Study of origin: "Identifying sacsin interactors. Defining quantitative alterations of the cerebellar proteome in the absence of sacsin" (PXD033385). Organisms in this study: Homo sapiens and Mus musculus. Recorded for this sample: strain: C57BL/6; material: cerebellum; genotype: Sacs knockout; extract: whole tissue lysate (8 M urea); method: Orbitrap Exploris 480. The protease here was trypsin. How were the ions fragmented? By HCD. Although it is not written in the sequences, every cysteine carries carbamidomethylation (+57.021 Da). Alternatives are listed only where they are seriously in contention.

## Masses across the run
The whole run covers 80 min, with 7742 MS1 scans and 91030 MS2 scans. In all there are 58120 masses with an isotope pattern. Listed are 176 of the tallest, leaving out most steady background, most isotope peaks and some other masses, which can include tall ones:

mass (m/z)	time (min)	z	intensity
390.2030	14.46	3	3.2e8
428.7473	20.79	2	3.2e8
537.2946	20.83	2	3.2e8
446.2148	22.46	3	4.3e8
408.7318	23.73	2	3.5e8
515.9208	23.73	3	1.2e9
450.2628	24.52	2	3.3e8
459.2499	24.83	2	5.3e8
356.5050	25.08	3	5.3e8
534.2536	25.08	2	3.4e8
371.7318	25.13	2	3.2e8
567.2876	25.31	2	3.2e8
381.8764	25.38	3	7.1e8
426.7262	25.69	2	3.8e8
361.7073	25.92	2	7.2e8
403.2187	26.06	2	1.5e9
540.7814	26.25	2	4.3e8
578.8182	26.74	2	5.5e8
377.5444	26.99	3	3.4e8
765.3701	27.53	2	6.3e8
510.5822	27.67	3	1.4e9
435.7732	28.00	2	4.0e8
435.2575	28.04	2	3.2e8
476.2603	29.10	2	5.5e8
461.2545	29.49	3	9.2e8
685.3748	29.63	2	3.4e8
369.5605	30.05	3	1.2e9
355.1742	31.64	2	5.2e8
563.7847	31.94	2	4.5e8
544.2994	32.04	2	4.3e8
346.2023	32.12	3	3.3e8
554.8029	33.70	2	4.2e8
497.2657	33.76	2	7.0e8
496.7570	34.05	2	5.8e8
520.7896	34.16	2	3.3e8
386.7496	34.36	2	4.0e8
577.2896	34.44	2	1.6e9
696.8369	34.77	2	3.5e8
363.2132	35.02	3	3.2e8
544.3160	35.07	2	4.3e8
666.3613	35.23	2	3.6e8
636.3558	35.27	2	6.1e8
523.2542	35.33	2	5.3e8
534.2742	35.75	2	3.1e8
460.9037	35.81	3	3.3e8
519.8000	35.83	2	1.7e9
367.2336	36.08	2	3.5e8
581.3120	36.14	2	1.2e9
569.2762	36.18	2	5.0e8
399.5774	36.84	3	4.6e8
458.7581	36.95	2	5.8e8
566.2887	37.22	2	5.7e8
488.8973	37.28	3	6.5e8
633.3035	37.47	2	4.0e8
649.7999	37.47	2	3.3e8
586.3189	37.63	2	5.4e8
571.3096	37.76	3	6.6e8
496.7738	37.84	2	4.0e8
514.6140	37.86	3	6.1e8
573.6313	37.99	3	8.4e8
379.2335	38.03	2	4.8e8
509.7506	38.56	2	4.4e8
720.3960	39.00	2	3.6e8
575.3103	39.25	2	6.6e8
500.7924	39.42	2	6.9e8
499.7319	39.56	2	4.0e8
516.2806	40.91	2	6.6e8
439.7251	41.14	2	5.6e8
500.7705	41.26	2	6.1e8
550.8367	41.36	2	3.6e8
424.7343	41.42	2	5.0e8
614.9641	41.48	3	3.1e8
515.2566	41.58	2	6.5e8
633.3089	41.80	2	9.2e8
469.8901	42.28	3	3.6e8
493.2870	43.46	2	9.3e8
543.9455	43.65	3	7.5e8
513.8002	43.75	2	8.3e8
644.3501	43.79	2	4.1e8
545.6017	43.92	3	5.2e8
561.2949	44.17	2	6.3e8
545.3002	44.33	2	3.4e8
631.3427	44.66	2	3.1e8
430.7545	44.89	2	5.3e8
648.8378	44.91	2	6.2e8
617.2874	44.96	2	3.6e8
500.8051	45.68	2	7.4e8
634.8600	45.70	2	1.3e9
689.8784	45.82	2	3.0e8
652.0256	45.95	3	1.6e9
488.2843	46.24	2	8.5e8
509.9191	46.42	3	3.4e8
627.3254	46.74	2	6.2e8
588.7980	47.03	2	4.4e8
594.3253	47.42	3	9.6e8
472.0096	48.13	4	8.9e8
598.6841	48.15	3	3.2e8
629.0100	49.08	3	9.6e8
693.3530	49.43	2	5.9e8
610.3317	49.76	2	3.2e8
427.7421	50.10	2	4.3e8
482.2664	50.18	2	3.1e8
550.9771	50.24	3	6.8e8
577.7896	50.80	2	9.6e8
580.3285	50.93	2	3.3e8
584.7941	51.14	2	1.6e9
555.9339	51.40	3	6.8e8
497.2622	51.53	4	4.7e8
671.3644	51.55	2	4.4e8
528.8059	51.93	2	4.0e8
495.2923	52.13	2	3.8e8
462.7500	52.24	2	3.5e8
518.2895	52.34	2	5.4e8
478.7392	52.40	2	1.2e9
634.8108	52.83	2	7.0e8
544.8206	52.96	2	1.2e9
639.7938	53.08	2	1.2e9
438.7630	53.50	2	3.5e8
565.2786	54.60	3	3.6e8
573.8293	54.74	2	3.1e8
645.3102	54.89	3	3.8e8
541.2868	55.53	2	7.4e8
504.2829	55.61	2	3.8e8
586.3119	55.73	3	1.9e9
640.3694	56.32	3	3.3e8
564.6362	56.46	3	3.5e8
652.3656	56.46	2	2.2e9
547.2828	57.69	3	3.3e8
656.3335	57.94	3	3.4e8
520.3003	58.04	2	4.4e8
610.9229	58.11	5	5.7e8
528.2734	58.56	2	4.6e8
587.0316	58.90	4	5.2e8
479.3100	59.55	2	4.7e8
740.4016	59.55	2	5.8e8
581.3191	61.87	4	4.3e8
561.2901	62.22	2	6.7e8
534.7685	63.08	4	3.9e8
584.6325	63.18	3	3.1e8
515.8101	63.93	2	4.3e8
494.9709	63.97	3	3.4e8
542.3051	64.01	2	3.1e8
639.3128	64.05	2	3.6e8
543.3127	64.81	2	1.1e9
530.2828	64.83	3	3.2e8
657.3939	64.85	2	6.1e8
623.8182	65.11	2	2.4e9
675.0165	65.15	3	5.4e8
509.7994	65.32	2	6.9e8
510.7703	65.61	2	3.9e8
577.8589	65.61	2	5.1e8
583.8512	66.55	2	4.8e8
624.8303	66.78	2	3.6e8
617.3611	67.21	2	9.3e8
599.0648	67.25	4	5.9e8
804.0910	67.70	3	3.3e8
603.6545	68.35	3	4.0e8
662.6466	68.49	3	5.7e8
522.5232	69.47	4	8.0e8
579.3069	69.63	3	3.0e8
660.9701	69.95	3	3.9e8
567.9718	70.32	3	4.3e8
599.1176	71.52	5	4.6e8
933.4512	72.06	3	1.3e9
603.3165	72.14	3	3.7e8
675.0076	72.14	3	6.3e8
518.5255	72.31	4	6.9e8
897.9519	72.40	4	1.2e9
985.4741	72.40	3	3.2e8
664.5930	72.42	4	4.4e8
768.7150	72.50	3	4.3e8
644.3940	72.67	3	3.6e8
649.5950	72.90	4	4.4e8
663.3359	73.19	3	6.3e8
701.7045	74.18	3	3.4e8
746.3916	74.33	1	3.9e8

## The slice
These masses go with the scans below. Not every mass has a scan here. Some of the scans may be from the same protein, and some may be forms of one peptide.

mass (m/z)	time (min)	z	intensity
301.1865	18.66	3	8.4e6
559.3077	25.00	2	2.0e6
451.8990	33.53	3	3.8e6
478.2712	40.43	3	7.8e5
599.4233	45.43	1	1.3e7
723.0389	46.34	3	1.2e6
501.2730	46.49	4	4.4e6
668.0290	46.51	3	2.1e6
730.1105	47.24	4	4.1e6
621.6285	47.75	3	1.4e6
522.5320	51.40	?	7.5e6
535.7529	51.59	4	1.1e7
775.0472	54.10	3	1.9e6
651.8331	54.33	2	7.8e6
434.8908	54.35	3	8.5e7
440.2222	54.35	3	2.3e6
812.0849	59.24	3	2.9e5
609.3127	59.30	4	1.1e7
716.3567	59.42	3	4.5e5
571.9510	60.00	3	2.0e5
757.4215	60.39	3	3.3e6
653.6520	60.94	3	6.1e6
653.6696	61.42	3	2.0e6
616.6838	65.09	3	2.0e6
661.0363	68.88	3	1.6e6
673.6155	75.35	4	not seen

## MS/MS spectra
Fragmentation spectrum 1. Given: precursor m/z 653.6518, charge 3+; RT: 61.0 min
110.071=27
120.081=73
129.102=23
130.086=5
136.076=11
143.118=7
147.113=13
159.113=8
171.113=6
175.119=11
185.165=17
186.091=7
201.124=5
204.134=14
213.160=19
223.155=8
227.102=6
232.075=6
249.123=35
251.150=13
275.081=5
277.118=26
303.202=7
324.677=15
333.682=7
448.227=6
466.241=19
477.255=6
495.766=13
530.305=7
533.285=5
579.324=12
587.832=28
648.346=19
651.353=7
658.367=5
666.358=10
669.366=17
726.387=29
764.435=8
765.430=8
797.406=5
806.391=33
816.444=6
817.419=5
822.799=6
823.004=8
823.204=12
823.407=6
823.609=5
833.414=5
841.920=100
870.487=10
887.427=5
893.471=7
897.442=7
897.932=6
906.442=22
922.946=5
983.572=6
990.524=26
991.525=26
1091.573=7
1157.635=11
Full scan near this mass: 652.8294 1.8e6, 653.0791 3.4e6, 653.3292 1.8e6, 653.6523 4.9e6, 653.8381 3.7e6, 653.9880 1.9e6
Likeliest peptide: FEACNYPLELYERVR
Assignment confidence: very high
Interpreted peaks:
841.920,y13^2
120.081,immonium F
249.123,a2
726.387,y11^2
587.832,y9^2
277.118,b2
906.442,y14^2
669.366,y10^2
579.324,y9-NH3^2
136.076,immonium Y
175.119,y1
1157.635,y9-NH3
897.442,y14-H2O^2
530.305,y8-H2O^2
232.075,int(AC)
897.932,y14-NH3^2
833.414,y13-NH3^2
275.081,int(CN)

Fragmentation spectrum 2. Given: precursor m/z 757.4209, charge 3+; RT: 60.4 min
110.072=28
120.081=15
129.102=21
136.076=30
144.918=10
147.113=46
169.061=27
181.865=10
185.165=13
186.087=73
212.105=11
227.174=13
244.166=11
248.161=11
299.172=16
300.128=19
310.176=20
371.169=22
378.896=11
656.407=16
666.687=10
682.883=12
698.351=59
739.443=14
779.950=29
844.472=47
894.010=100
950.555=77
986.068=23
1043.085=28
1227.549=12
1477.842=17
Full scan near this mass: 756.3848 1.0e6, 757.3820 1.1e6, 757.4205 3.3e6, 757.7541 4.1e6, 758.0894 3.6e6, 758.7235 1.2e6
Likeliest peptide: GQNALVELQTQRPVALELYK
Assignment confidence: high
Interpreted peaks:
894.010,y15^2
950.555,y16^2
186.087,b2
844.472,y14^2
147.113,y1
136.076,immonium Y
779.950,y13^2
1043.085,y18^2
169.061,b2-NH3
986.068,y17^2
371.169,b4
129.102,y1-H2O
310.176,y2
300.128,b3
299.172,int(NAL)

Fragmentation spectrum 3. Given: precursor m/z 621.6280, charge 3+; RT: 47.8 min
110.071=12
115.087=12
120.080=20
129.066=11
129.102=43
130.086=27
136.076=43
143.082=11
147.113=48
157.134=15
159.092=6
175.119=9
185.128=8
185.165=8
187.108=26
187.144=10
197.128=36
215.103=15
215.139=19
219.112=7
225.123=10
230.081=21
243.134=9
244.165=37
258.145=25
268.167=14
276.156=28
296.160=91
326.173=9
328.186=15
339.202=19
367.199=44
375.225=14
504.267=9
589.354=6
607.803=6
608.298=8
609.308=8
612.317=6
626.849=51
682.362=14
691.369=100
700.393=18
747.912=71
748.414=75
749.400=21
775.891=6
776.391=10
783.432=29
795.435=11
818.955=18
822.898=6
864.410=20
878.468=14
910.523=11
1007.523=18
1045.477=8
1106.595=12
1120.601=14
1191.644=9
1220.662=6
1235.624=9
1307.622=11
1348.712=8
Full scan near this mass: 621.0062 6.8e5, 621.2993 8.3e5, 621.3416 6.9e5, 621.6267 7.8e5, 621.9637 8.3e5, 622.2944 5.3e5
Likeliest peptide: DVIVQDDDVDCTLVEK
Assignment confidence: very high
Interpreted peaks:
147.113,y1
129.102,y1-H2O
276.156,y2
130.086,y1-NH3
187.108,a2
258.145,y2-H2O
864.410,y7
215.103,b2
328.186,b3
375.225,y3
589.354,y5

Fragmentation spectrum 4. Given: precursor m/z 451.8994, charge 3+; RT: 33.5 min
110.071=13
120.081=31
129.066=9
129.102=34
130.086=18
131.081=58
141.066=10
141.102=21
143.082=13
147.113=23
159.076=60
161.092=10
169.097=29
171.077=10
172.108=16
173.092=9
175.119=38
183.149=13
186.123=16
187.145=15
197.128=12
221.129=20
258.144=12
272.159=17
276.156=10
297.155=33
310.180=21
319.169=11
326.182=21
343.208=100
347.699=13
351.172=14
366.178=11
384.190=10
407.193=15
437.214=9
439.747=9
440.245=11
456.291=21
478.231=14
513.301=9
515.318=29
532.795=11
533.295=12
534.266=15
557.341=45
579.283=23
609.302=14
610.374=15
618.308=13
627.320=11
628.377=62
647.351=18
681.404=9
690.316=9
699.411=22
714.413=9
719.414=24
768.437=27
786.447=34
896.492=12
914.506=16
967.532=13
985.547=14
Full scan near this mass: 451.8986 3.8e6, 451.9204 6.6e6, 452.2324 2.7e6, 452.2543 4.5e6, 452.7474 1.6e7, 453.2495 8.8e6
Likeliest peptide: TFRELQTAMEK
Assignment confidence: very high
Interpreted peaks:
129.102,y1-H2O
120.081,immonium F
579.283,y5
147.113,y1
221.129,a2
647.351,b5
130.086,y1-NH3
534.266,b4
407.193,y3
478.231,y4
618.308,y10-NH3^2
258.144,y2-H2O
276.156,y2
690.316,y6-NH3
Probably co-isolated: SALPAQSAATLPAR (3+), giving b2 159.076, y1 175.119, b3 272.159, y3 343.208, y4 456.291, y5 557.341, y6 628.377, y7 699.411, y8 786.447, y9 914.506, y10 985.547

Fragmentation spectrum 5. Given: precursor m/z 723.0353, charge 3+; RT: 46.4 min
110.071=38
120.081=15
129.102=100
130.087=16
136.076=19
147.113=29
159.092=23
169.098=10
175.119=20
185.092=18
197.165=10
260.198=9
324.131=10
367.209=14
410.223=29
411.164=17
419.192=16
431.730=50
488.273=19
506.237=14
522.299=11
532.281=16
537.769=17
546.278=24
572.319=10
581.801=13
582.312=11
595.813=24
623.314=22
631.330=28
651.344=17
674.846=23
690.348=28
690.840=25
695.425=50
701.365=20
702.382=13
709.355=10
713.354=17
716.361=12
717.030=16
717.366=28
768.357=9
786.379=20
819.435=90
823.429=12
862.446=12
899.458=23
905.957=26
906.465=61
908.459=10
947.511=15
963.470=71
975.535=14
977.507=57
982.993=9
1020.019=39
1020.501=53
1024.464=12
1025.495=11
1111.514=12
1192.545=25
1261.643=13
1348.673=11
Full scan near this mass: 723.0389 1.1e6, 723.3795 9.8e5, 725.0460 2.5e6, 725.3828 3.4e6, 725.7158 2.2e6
Likeliest peptide: RTPLQHELPAWSDSPSAFK
Assignment confidence: high
Interpreted peaks:
129.102,y1-H2O
431.730,b7^2
110.071,immonium H
147.113,y1
717.366,precursor-NH3^3
159.092,immonium W
786.379,y14^2
488.273,b8^2
130.087,y1-NH3
717.030,precursor-H2O^3
532.281,y5-NH3
120.081,immonium F
367.209,b6^2
975.535,b8
1024.464,y9
862.446,b7
572.319,b10^2
Probably co-isolated: KIDSQRDFTVASPAEFVTR (3+), giving y1 175.119, y5 651.344, y7 819.435, y8 906.465, y9 977.507

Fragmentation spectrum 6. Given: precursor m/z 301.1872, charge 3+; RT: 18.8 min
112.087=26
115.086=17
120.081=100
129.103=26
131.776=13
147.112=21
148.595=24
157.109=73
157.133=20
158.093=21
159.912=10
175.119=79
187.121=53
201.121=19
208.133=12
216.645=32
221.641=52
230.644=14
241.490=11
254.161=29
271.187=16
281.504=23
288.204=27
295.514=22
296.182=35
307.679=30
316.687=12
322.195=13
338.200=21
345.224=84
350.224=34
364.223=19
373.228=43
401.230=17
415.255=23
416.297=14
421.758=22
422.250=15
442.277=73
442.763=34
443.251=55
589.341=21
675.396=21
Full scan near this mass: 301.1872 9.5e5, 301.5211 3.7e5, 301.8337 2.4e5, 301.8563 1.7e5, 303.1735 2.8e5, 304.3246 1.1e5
Likeliest peptide: RRFPGLR
Assignment confidence: very high
Interpreted peaks:
120.081,immonium F
345.224,y3
175.119,y1
157.109,b2^2
442.277,y4
443.251,b3-NH3
221.641,y4^2
373.228,y6^2
296.182,b2-NH3
307.679,b5^2
288.204,y2
112.087,immonium R-NH3
148.595,b2-NH3^2
295.514,precursor-NH3^3
589.341,y5
158.093,y1-NH3
364.223,b6^2
401.230,int(RFP)
230.644,b3^2

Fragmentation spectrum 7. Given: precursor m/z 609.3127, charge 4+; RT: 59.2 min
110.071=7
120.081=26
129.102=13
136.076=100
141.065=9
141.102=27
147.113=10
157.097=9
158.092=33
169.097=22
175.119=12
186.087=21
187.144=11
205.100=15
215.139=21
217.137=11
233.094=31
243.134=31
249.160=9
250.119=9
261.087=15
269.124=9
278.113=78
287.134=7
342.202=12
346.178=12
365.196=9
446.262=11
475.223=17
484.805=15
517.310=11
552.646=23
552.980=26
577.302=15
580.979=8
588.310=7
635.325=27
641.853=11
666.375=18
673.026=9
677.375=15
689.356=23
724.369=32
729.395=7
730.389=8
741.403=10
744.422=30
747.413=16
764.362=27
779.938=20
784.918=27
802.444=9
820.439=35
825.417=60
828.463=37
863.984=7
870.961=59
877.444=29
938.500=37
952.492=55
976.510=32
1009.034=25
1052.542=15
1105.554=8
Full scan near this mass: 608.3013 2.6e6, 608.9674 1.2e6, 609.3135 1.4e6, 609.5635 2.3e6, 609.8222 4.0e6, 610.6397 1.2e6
Likeliest peptide: NATMLYTASQAFLRHPDVAATR
Assignment confidence: very high
Interpreted peaks:
136.076,immonium Y
870.961,y16^2
952.492,y17^2
820.439,y15^2
158.092,a2
784.918,y14^2
635.325,y17^3
120.081,immonium F
1009.034,y18^2
186.087,b2
677.375,y12^2
346.178,int(TML)
175.119,y1
517.310,y5
641.853,y11^2
741.403,y13^2
673.026,y18^3
269.124,b3-H2O
365.196,y7^2
580.979,y16^3
729.395,y7
110.071,immonium H
287.134,b3

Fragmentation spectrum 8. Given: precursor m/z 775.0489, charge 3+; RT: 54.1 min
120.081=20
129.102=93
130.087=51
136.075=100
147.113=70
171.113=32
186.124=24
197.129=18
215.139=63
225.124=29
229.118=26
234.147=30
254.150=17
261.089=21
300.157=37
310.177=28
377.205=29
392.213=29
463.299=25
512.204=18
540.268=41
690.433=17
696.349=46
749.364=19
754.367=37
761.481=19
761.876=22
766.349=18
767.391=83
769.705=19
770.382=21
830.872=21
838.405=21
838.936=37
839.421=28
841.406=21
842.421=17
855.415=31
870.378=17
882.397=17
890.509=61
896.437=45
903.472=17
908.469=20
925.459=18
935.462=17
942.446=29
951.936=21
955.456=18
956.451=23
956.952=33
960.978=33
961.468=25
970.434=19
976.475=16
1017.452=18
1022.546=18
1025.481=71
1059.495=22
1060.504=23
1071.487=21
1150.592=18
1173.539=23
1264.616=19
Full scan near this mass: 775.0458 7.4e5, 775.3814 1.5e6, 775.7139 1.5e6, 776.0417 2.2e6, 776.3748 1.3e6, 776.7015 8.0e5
Likeliest peptide: VIHIINAEMENYEAGVYTEK
Assignment confidence: very high
Interpreted peaks:
136.075,immonium Y
129.102,y1-H2O
767.391,y7
147.113,y1
890.509,b8
130.087,y1-NH3
696.349,y6
896.437,y8
540.268,y4
377.205,y3
463.299,b4
1173.539,y10
1060.504,y9 iso1
1059.495,y9
761.481,b7
1264.616,b11
1150.592,b10
690.433,b6

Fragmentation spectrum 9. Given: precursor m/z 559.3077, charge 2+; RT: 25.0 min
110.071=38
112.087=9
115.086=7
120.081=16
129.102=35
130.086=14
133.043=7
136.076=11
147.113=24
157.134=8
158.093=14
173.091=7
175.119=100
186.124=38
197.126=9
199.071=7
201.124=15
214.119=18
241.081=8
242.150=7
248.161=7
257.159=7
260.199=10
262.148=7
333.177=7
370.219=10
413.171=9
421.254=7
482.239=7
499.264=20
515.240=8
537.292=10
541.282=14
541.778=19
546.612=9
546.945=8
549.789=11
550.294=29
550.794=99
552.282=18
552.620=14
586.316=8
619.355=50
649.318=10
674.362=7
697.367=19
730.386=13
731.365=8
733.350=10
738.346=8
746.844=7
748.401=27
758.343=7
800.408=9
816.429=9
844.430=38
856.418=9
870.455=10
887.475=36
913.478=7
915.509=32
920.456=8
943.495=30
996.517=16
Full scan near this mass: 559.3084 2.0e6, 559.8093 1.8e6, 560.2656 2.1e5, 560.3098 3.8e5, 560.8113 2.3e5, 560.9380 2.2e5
Likeliest peptide: NVREPTFVR
Assignment confidence: very high
Interpreted peaks:
175.119,y1
550.794,precursor-NH3^2
619.355,y5
844.430,b7
186.124,a2
887.475,y7-NH3
915.509,a8
943.495,b8
748.401,y6
499.264,b4
697.367,b6
214.119,b2
120.081,immonium F
158.093,y1-NH3
730.386,y6-H2O
370.219,b3
112.087,immonium R-NH3
731.365,y6-NH3
482.239,b4-NH3
421.254,y3
257.159,y2-NH3

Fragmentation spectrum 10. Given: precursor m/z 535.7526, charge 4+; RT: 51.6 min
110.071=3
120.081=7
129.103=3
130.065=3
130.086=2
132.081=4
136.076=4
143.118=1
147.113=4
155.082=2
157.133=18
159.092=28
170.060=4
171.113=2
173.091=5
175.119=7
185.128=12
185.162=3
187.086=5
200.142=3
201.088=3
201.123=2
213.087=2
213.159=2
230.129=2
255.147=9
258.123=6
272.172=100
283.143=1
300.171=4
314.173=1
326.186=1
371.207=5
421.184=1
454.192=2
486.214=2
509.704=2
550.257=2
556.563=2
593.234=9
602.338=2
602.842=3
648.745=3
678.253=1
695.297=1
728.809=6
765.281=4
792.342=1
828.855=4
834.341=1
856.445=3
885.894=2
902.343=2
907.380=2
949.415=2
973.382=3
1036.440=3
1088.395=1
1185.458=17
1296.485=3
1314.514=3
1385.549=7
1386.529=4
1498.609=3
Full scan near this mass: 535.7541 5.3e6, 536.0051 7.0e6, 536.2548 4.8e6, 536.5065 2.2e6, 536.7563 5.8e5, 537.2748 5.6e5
Likeliest peptide: LAWLAEPDAHSHFDYDPR
Assignment confidence: very high
Interpreted peaks:
272.172,y2
159.092,immonium W
157.133,a2
185.128,b2
255.147,y2-NH3
175.119,y1
120.081,immonium F
258.123,int(AW)
728.809,y12^2
371.207,b3
173.091,int(AE-CO)
828.855,y14^2
300.171,int(WL)
136.076,immonium Y
201.088,int(AE)
110.071,immonium H
1036.440,y8
230.129,int(AW-CO)
949.415,y7
486.214,y12^3
550.257,y4
213.087,int(PD)
314.173,int(LAE)
421.184,int(PDAH)

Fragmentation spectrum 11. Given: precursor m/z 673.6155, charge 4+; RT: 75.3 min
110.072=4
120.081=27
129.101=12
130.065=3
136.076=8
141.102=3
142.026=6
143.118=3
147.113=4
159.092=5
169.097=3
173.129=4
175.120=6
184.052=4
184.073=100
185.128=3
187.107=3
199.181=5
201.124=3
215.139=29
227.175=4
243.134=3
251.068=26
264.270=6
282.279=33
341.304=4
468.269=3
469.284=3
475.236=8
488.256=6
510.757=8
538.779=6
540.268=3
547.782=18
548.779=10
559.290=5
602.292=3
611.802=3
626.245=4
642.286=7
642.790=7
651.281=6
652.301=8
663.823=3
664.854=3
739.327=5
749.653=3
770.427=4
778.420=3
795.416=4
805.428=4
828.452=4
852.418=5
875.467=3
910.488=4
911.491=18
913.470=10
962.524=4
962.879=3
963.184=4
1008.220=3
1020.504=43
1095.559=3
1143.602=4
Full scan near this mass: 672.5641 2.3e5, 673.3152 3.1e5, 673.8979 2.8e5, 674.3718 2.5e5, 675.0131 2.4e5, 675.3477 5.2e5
Likeliest peptide: not identified

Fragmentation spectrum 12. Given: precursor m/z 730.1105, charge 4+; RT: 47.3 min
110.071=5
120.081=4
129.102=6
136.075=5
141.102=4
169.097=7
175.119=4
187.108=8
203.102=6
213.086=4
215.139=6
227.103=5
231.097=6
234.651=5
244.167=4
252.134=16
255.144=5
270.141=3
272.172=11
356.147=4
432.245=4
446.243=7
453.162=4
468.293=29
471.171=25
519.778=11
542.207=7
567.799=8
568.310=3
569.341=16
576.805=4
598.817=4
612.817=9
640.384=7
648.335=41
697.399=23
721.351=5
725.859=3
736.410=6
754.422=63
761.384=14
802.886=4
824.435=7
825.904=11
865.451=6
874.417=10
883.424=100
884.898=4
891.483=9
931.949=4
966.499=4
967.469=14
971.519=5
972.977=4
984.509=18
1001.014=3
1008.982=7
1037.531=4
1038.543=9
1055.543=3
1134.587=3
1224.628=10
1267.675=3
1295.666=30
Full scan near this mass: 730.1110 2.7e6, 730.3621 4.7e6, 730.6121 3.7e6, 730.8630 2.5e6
Likeliest peptide: RLIQQDHFWAPEEDPATEGGATPVPR
Assignment confidence: very high
Interpreted peaks:
883.424,b14^2
754.422,b6
648.335,b10^2
1295.666,b10
468.293,y4
471.171,int(PEED)
697.399,y7
984.509,y10
569.341,y5
761.384,b12^2
967.469,b16^2
519.778,b8^2
272.172,y2
825.904,b13^2
1224.628,b9
874.417,b14-H2O^2
1038.543,b8
612.817,b9^2
891.483,b7
567.799,y12-H2O^2
640.384,y6
1008.982,b17-H2O^2
169.097,int(AP)
446.243,b7^2
231.097,int(TE)
203.102,int(TE-CO)
865.451,y9-H2O
736.410,b6-H2O
227.103,int(PE)
110.071,immonium H
255.144,y2-NH3
234.651,y4^2
141.102,int(AP-CO)
356.147,int(PEE)
120.081,immonium F
576.805,y12^2
966.499,y10-H2O
1037.531,y11-H2O
213.086,int(DP)
931.949,b15^2
802.886,y16-H2O^2
175.119,y1
1267.675,a10
1055.543,y11
1134.587,y12-H2O
725.859,precursor-NH3^4

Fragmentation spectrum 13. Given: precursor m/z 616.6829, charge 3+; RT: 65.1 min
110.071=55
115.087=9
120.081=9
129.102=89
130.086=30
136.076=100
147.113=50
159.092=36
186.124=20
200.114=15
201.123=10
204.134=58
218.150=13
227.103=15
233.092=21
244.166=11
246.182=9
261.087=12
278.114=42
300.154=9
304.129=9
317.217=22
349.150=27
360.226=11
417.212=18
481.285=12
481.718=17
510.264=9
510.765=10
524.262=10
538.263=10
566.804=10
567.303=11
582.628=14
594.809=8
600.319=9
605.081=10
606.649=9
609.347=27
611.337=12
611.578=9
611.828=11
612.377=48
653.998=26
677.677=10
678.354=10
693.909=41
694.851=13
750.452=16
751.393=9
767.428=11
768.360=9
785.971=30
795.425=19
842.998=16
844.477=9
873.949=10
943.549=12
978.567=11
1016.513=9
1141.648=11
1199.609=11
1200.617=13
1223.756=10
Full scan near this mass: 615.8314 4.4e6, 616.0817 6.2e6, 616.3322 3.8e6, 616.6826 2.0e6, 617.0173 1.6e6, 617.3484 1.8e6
Likeliest peptide: YNALYPLDRLAVVNVK
Assignment confidence: very high
Interpreted peaks:
136.076,immonium Y
129.102,y1-H2O
147.113,y1
612.377,y11^2
278.114,b2
693.909,y12^2
130.086,y1-NH3
785.971,y14^2
349.150,b3
750.452,y13^2
842.998,y15^2
261.087,b2-NH3
360.226,y3
1223.756,y11
246.182,y2

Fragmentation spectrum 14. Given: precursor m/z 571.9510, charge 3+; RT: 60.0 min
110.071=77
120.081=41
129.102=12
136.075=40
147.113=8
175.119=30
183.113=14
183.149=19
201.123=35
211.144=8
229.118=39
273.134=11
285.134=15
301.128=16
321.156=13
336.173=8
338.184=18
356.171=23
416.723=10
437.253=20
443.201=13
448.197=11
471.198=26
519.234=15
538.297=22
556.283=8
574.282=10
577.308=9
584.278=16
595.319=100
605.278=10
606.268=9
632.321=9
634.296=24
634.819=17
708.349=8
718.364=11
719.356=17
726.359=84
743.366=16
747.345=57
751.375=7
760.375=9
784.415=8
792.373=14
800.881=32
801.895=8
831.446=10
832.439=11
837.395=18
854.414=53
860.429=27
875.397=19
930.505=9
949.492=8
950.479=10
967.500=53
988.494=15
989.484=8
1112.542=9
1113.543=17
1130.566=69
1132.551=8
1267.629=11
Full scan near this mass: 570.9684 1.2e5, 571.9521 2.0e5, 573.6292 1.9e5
Likeliest peptide: IDAFHYIQMGTVYR
Assignment confidence: very high
Interpreted peaks:
595.319,y5
726.359,y6
110.071,immonium H
1130.566,y9
747.345,b6
967.500,y8
854.414,y7
120.081,immonium F
136.075,immonium Y
229.118,b2
201.123,a2
800.881,y13^2
175.119,y1
860.429,b7
471.198,int(DAFH)
356.171,int(AFH)
538.297,y4
437.253,y3
338.184,y2
837.395,y7-NH3
1113.543,y9-NH3
743.366,y12^2
584.278,b5
301.128,int(HY)
519.234,int(AFHY)
285.134,int(FH)
988.494,b8
792.373,y13-NH3^2
321.156,y2-NH3
273.134,int(HY-CO)
448.197,int(FHY)
1267.629,y10
832.439,a7
950.479,y8-NH3
577.308,y5-H2O
708.349,y6-H2O
556.283,a5
949.492,y8-H2O
Probably co-isolated: TKTENPLVLIDEVDK (3+), giving y1 147.113, b5 574.282, y5 605.278, y6 718.364, b7 784.415, y7 831.446

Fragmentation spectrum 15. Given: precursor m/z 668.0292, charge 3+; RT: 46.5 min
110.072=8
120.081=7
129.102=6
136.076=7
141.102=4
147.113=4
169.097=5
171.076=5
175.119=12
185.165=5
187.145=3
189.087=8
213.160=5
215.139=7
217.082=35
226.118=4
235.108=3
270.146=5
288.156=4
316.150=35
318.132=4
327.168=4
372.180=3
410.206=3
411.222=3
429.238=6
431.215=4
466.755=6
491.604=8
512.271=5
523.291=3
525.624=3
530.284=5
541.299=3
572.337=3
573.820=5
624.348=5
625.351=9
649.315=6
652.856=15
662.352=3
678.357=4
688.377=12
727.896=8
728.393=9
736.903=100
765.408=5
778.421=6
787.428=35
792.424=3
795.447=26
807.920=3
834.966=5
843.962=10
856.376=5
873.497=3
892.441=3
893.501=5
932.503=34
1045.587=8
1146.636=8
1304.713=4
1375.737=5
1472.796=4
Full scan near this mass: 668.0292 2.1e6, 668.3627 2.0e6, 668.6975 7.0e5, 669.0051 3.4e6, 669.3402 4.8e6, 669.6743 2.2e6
Likeliest peptide: TDVLTPAGTTIHGLHALER
Assignment confidence: very high
Interpreted peaks:
736.903,y14^2
316.150,b3
787.428,y15^2
217.082,b2
932.503,y8
795.447,y7
652.856,y12^2
175.119,y1
688.377,y13^2
843.962,y16^2
728.393,y14-NH3^2
625.351,y5
1045.587,y9
1146.636,y10
189.087,a2
727.896,y14-H2O^2
110.072,immonium H
215.139,int(LT)
778.421,y7-NH3
466.755,y8^2
429.238,b4
573.820,y10^2
530.284,b5
213.160,int(VL)
512.271,b5-H2O
834.966,y16-H2O^2
1375.737,y13
185.165,int(VL-CO)
893.501,y17^2
169.097,int(PA)
624.348,y11^2
270.146,int(TPA)
226.118,int(PAG)
327.168,int(TPAG)
1304.713,y12
1472.796,y14
288.156,a3
141.102,int(PA-CO)
541.299,int(PAGTTI)
662.352,precursor-NH3^3
411.222,b4-H2O
523.291,y9^2
187.145,int(LT-CO)

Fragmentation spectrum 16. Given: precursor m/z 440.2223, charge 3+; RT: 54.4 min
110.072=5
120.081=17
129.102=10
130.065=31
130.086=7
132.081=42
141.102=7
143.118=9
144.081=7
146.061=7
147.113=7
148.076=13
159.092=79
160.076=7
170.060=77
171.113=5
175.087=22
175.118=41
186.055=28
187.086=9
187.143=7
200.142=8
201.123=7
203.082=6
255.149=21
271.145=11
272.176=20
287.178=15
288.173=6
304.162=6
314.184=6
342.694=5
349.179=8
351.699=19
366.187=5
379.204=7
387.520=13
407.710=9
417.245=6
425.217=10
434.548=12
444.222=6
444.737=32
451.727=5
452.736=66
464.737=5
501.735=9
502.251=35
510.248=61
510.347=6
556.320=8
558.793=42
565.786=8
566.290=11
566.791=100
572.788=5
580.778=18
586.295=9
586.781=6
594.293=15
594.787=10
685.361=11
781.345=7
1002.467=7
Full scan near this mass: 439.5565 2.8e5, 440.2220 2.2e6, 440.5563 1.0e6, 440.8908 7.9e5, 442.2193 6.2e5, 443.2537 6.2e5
Likeliest peptide: WIDW(+15.99)ERLER
Assignment confidence: moderate
Interpreted peaks:
566.791,y8^2
159.092,immonium W
452.736,y6^2
510.248,y7^2
175.118,y1
272.176,a2
351.699,y5^2
287.178,y4^2
434.548,precursor-NH3^3
685.361,y5-NH3
501.735,y7-NH3^2
556.320,y4-NH3
1002.467,y7-NH3
417.245,y3
444.222,y6-NH3^2
304.162,y2
342.694,y5-H2O^2

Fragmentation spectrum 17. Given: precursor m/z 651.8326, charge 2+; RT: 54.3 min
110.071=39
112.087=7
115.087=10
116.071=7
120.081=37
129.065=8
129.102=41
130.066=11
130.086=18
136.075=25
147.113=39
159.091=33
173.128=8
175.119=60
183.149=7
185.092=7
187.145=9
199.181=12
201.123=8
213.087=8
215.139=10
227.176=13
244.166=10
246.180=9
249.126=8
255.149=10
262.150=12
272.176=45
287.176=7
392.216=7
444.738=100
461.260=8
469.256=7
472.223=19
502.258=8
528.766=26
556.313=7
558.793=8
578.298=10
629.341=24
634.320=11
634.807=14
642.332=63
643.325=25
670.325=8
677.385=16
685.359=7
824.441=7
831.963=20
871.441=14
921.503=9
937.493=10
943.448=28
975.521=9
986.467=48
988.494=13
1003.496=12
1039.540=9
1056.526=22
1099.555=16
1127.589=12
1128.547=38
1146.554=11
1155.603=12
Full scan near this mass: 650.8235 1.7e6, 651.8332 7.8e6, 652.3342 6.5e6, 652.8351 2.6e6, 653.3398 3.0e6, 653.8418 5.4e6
Likeliest peptide: WIDWERLER
Assignment confidence: very high
Interpreted peaks:
444.738,y6^2
175.119,y1
986.467,y7-NH3
272.176,a2
1128.547,b8
159.091,immonium W
643.325,precursor-NH3^2
1099.555,y8-NH3
871.441,y6-NH3
1003.496,y7
558.793,y8^2
287.176,y4^2
112.087,immonium R-NH3
685.359,y5-NH3

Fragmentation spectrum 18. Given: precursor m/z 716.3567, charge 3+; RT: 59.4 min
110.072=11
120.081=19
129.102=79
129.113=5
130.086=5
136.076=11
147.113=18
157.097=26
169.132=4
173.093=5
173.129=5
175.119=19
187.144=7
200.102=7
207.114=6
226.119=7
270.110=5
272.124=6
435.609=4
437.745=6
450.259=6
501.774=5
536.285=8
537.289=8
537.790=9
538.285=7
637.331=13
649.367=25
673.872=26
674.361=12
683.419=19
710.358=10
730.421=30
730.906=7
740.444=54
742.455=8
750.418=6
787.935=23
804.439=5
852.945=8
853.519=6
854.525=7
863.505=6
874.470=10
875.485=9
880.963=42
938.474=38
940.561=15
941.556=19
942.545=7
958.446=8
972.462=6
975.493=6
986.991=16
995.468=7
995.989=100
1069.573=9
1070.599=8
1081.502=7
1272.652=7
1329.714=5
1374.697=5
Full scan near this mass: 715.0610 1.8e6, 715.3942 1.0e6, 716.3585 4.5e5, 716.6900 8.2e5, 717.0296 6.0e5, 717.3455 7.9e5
Likeliest peptide: GVDDGEDIPRETLIGIYER
Assignment confidence: very high
Interpreted peaks:
995.989,y17^2
129.102,a2
880.963,y15^2
938.474,y16^2
730.421,y12^2
157.097,b2
673.872,y11^2
787.935,y13^2
175.119,y1
986.991,b18^2
637.331,y5
136.076,immonium Y
710.358,precursor-H2O^3
538.285,y9-H2O^2
750.418,y6
272.124,b3
863.505,y7
1329.714,y11-NH3
129.113,immonium R

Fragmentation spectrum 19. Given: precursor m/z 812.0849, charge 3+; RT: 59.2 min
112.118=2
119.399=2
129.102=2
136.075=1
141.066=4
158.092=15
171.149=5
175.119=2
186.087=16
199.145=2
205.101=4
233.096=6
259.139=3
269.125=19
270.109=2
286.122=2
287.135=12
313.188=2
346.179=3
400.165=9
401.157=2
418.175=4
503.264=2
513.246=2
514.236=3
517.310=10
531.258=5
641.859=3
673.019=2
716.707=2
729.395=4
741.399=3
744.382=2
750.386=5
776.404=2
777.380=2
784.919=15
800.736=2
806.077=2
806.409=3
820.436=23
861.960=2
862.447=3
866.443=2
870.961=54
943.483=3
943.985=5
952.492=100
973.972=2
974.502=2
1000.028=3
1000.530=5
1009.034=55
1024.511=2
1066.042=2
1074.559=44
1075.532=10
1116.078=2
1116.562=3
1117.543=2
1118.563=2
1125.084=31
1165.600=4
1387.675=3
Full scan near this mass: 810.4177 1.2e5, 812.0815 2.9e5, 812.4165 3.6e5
Same neutral mass as scan 7, in a different charge state and at about the same time. Recurring here: that scan's y7, y11^2, y13^2, y14^2, y15^2, y16^2, y17^2 and y18^2.
Likeliest peptide: NATMLYTASQAFLRHPDVAATR
Assignment confidence: high
Interpreted peaks:
952.492,y17^2
1009.034,y18^2
870.961,y16^2
1074.559,y19^2
1125.084,y20^2
820.436,y15^2
269.125,b3-H2O
186.087,b2
158.092,a2
784.919,y14^2
287.135,b3
517.310,y5
400.165,b4-H2O
233.096,int(TM)
750.386,y20^3
531.258,b5
943.985,y17-NH3^2
1000.530,y18-NH3^2
418.175,b4
729.395,y7
205.101,int(TM-CO)
943.483,y17-H2O^2
806.409,precursor-NH3^3
1000.028,y18-H2O^2
514.236,b5-NH3
346.179,int(TML)
741.399,y13^2
862.447,y16-NH3^2
641.859,y11^2
259.139,a3
1116.562,y20-NH3^2
513.246,b5-H2O
175.119,y1
861.960,y16-H2O^2
806.077,precursor-H2O^3
866.443,y8
716.707,y19^3
503.264,y9-NH3^2
1066.042,y19-NH3^2
270.109,b3-NH3
1116.078,y20-H2O^2
776.404,y14-NH3^2
136.075,immonium Y

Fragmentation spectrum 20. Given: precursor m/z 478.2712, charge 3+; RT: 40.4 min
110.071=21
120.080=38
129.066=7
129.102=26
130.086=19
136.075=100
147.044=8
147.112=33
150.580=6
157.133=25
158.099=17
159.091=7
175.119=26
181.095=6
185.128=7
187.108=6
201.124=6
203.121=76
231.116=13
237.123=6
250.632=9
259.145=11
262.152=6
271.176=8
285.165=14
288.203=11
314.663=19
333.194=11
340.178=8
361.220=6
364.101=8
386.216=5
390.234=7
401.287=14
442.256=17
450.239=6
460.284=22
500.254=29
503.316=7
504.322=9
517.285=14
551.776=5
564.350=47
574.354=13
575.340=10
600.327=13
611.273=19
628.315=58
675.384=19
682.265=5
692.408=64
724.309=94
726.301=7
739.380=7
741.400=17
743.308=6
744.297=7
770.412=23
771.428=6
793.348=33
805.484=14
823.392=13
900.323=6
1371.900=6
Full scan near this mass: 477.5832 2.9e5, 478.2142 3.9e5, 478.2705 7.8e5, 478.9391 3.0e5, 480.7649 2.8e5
Likeliest peptide: RQTNQLQYLLR
Assignment confidence: very high
Interpreted peaks:
136.075,immonium Y
692.408,y5
628.315,b5
564.350,y4
500.254,b4
175.119,y1
675.384,y5-NH3
314.663,b5^2
741.400,b6
285.165,b2
401.287,y3
288.203,y2
250.632,b4^2
271.176,y2-NH3
386.216,b3

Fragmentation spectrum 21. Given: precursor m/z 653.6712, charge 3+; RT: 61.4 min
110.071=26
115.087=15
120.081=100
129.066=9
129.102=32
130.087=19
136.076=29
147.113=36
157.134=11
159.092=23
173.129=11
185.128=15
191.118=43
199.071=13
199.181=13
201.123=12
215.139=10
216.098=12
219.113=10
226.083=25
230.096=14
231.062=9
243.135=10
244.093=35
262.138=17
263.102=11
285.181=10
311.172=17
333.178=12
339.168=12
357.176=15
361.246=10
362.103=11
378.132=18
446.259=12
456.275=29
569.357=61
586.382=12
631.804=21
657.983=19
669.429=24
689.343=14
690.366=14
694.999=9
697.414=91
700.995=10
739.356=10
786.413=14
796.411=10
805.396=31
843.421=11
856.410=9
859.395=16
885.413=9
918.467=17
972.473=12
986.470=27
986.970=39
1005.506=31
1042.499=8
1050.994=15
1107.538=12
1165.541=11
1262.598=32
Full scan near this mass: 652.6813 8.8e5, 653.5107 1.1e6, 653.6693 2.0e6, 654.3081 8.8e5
Likeliest peptide: RWILQPCSLDDVDTLK
Assignment confidence: very high
Interpreted peaks:
697.414,b5
569.357,b4
147.113,y1
1262.598,y11
129.102,y1-H2O
1005.506,y9
805.396,y7
456.275,b3
159.092,immonium W
631.804,y11^2
130.087,y1-NH3
918.467,y8
690.366,y6
1165.541,y10
285.181,b4^2
361.246,y3

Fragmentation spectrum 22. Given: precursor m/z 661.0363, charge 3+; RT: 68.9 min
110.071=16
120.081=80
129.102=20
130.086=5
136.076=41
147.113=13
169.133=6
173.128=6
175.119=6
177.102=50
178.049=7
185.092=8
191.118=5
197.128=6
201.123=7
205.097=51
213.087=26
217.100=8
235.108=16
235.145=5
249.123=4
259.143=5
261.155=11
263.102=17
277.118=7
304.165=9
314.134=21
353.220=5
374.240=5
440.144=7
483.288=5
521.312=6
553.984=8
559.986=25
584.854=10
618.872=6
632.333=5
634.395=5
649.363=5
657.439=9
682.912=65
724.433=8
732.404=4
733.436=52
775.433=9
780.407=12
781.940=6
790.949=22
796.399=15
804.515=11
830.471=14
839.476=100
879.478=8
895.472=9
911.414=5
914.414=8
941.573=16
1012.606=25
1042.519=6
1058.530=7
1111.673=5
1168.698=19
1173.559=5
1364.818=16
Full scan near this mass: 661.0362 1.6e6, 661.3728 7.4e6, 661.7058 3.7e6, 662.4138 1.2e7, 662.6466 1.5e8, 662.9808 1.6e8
Likeliest peptide: GFVPDTPVGVAHFLLQRK
Assignment confidence: very high
Interpreted peaks:
839.476,y15^2
120.081,immonium F
682.912,y12^2
733.436,y13^2
205.097,b2
177.102,a2
213.087,int(PD)
1012.606,y8
559.986,y15^3
790.949,y14^2
314.134,int(PDT)
129.102,y1-H2O
1168.698,y10
1364.818,y12
110.071,immonium H
941.573,y7
830.471,y15-H2O^2
147.113,y1
804.515,y6
584.854,y10^2
304.165,b3
657.439,y5
724.433,y13-H2O^2
185.092,int(PD-CO)
169.133,int(VP-CO)
781.940,y14-H2O^2
197.128,int(VP)
130.086,y1-NH3
353.220,int(PVGV)
1111.673,y9
Probably co-isolated: FDYVM(+15.99)QFLNK (2+), giving y2 261.155, b2 263.102, y3 374.240, y4 521.312, y5 649.363, y6 796.399, y7 895.472, y8 1058.530, y9 1173.559

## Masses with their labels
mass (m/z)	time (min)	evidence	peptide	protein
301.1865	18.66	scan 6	RRFPGLR	Dgkz
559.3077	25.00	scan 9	NVREPTFVR	Dgkz
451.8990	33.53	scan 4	TFRELQTAMEK	Mpp2
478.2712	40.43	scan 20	RQTNQLQYLLR	Brd4
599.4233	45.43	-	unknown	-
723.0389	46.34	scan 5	RTPLQHELPAWSDSPSAFK	Nt5dc3
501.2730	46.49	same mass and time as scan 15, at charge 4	TDVLTPAGTTIHGLHALER	Pycr3
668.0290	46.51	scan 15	TDVLTPAGTTIHGLHALER	Pycr3
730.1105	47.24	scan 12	RLIQQDHFWAPEEDPATEGGATPVPR	Carmil2
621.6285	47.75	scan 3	DVIVQDDDVDCTLVEK	Prkcg
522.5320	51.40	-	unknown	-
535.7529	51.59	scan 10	LAWLAEPDAHSHFDYDPR	Kcnc1 (or a close relative)
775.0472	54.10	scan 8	VIHIINAEMENYEAGVYTEK	Ctnna2
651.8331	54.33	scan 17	WIDWERLER	Prkcg
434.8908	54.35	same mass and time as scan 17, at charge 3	WIDWERLER	Prkcg
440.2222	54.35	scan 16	WIDW(+15.99)ERLER (uncertain)	Prkcg, if the peptide is right
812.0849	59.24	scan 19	NATMLYTASQAFLRHPDVAATR	Ctnna2
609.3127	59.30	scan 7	NATMLYTASQAFLRHPDVAATR	Ctnna2
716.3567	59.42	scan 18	GVDDGEDIPRETLIGIYER	Iqsec1
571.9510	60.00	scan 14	IDAFHYIQMGTVYR	Nt5dc3
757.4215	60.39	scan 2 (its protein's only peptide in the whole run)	GQNALVELQTQRPVALELYK	Hbs1l (rests on one peptide)
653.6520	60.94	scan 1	FEACNYPLELYERVR	Prkcg
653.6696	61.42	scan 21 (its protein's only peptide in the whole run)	RWILQPCSLDDVDTLK	Arl15 (rests on one peptide)
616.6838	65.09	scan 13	YNALYPLDRLAVVNVK	Exoc8
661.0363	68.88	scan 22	GFVPDTPVGVAHFLLQRK	Iqsec1
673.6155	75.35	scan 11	unknown	-

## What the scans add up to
- Scans 1, 3 and 17: 3 peptides of Protein kinase C gamma type (Prkcg, P63318). These scans cover residues 302-316, 385-400 and 616-624 of its 697 residues. Scan 16 may belong here too.
- Scans 5 and 14: 2 peptides of 5'-nucleotidase domain-containing protein 3 (Nt5dc3, Q3UHB1). These scans cover residues 160-173 and 518-536 of its 546 residues.
- Scans 6 and 9: 2 peptides of Diacylglycerol kinase zeta (Dgkz, Q80UP3). These scans cover residues 43-49 and 164-172 of its 929 residues.
- Scans 7, 8 and 19: 2 peptides of Catenin alpha-2 (Ctnna2, Q61301). These scans cover residues 216-237 and 550-569 of its 953 residues.
- Scans 18 and 22: 2 peptides of IQ motif and SEC7 domain-containing protein 1 (Iqsec1, Q8R0S2). These scans cover residues 548-565 and 686-704 of its 961 residues.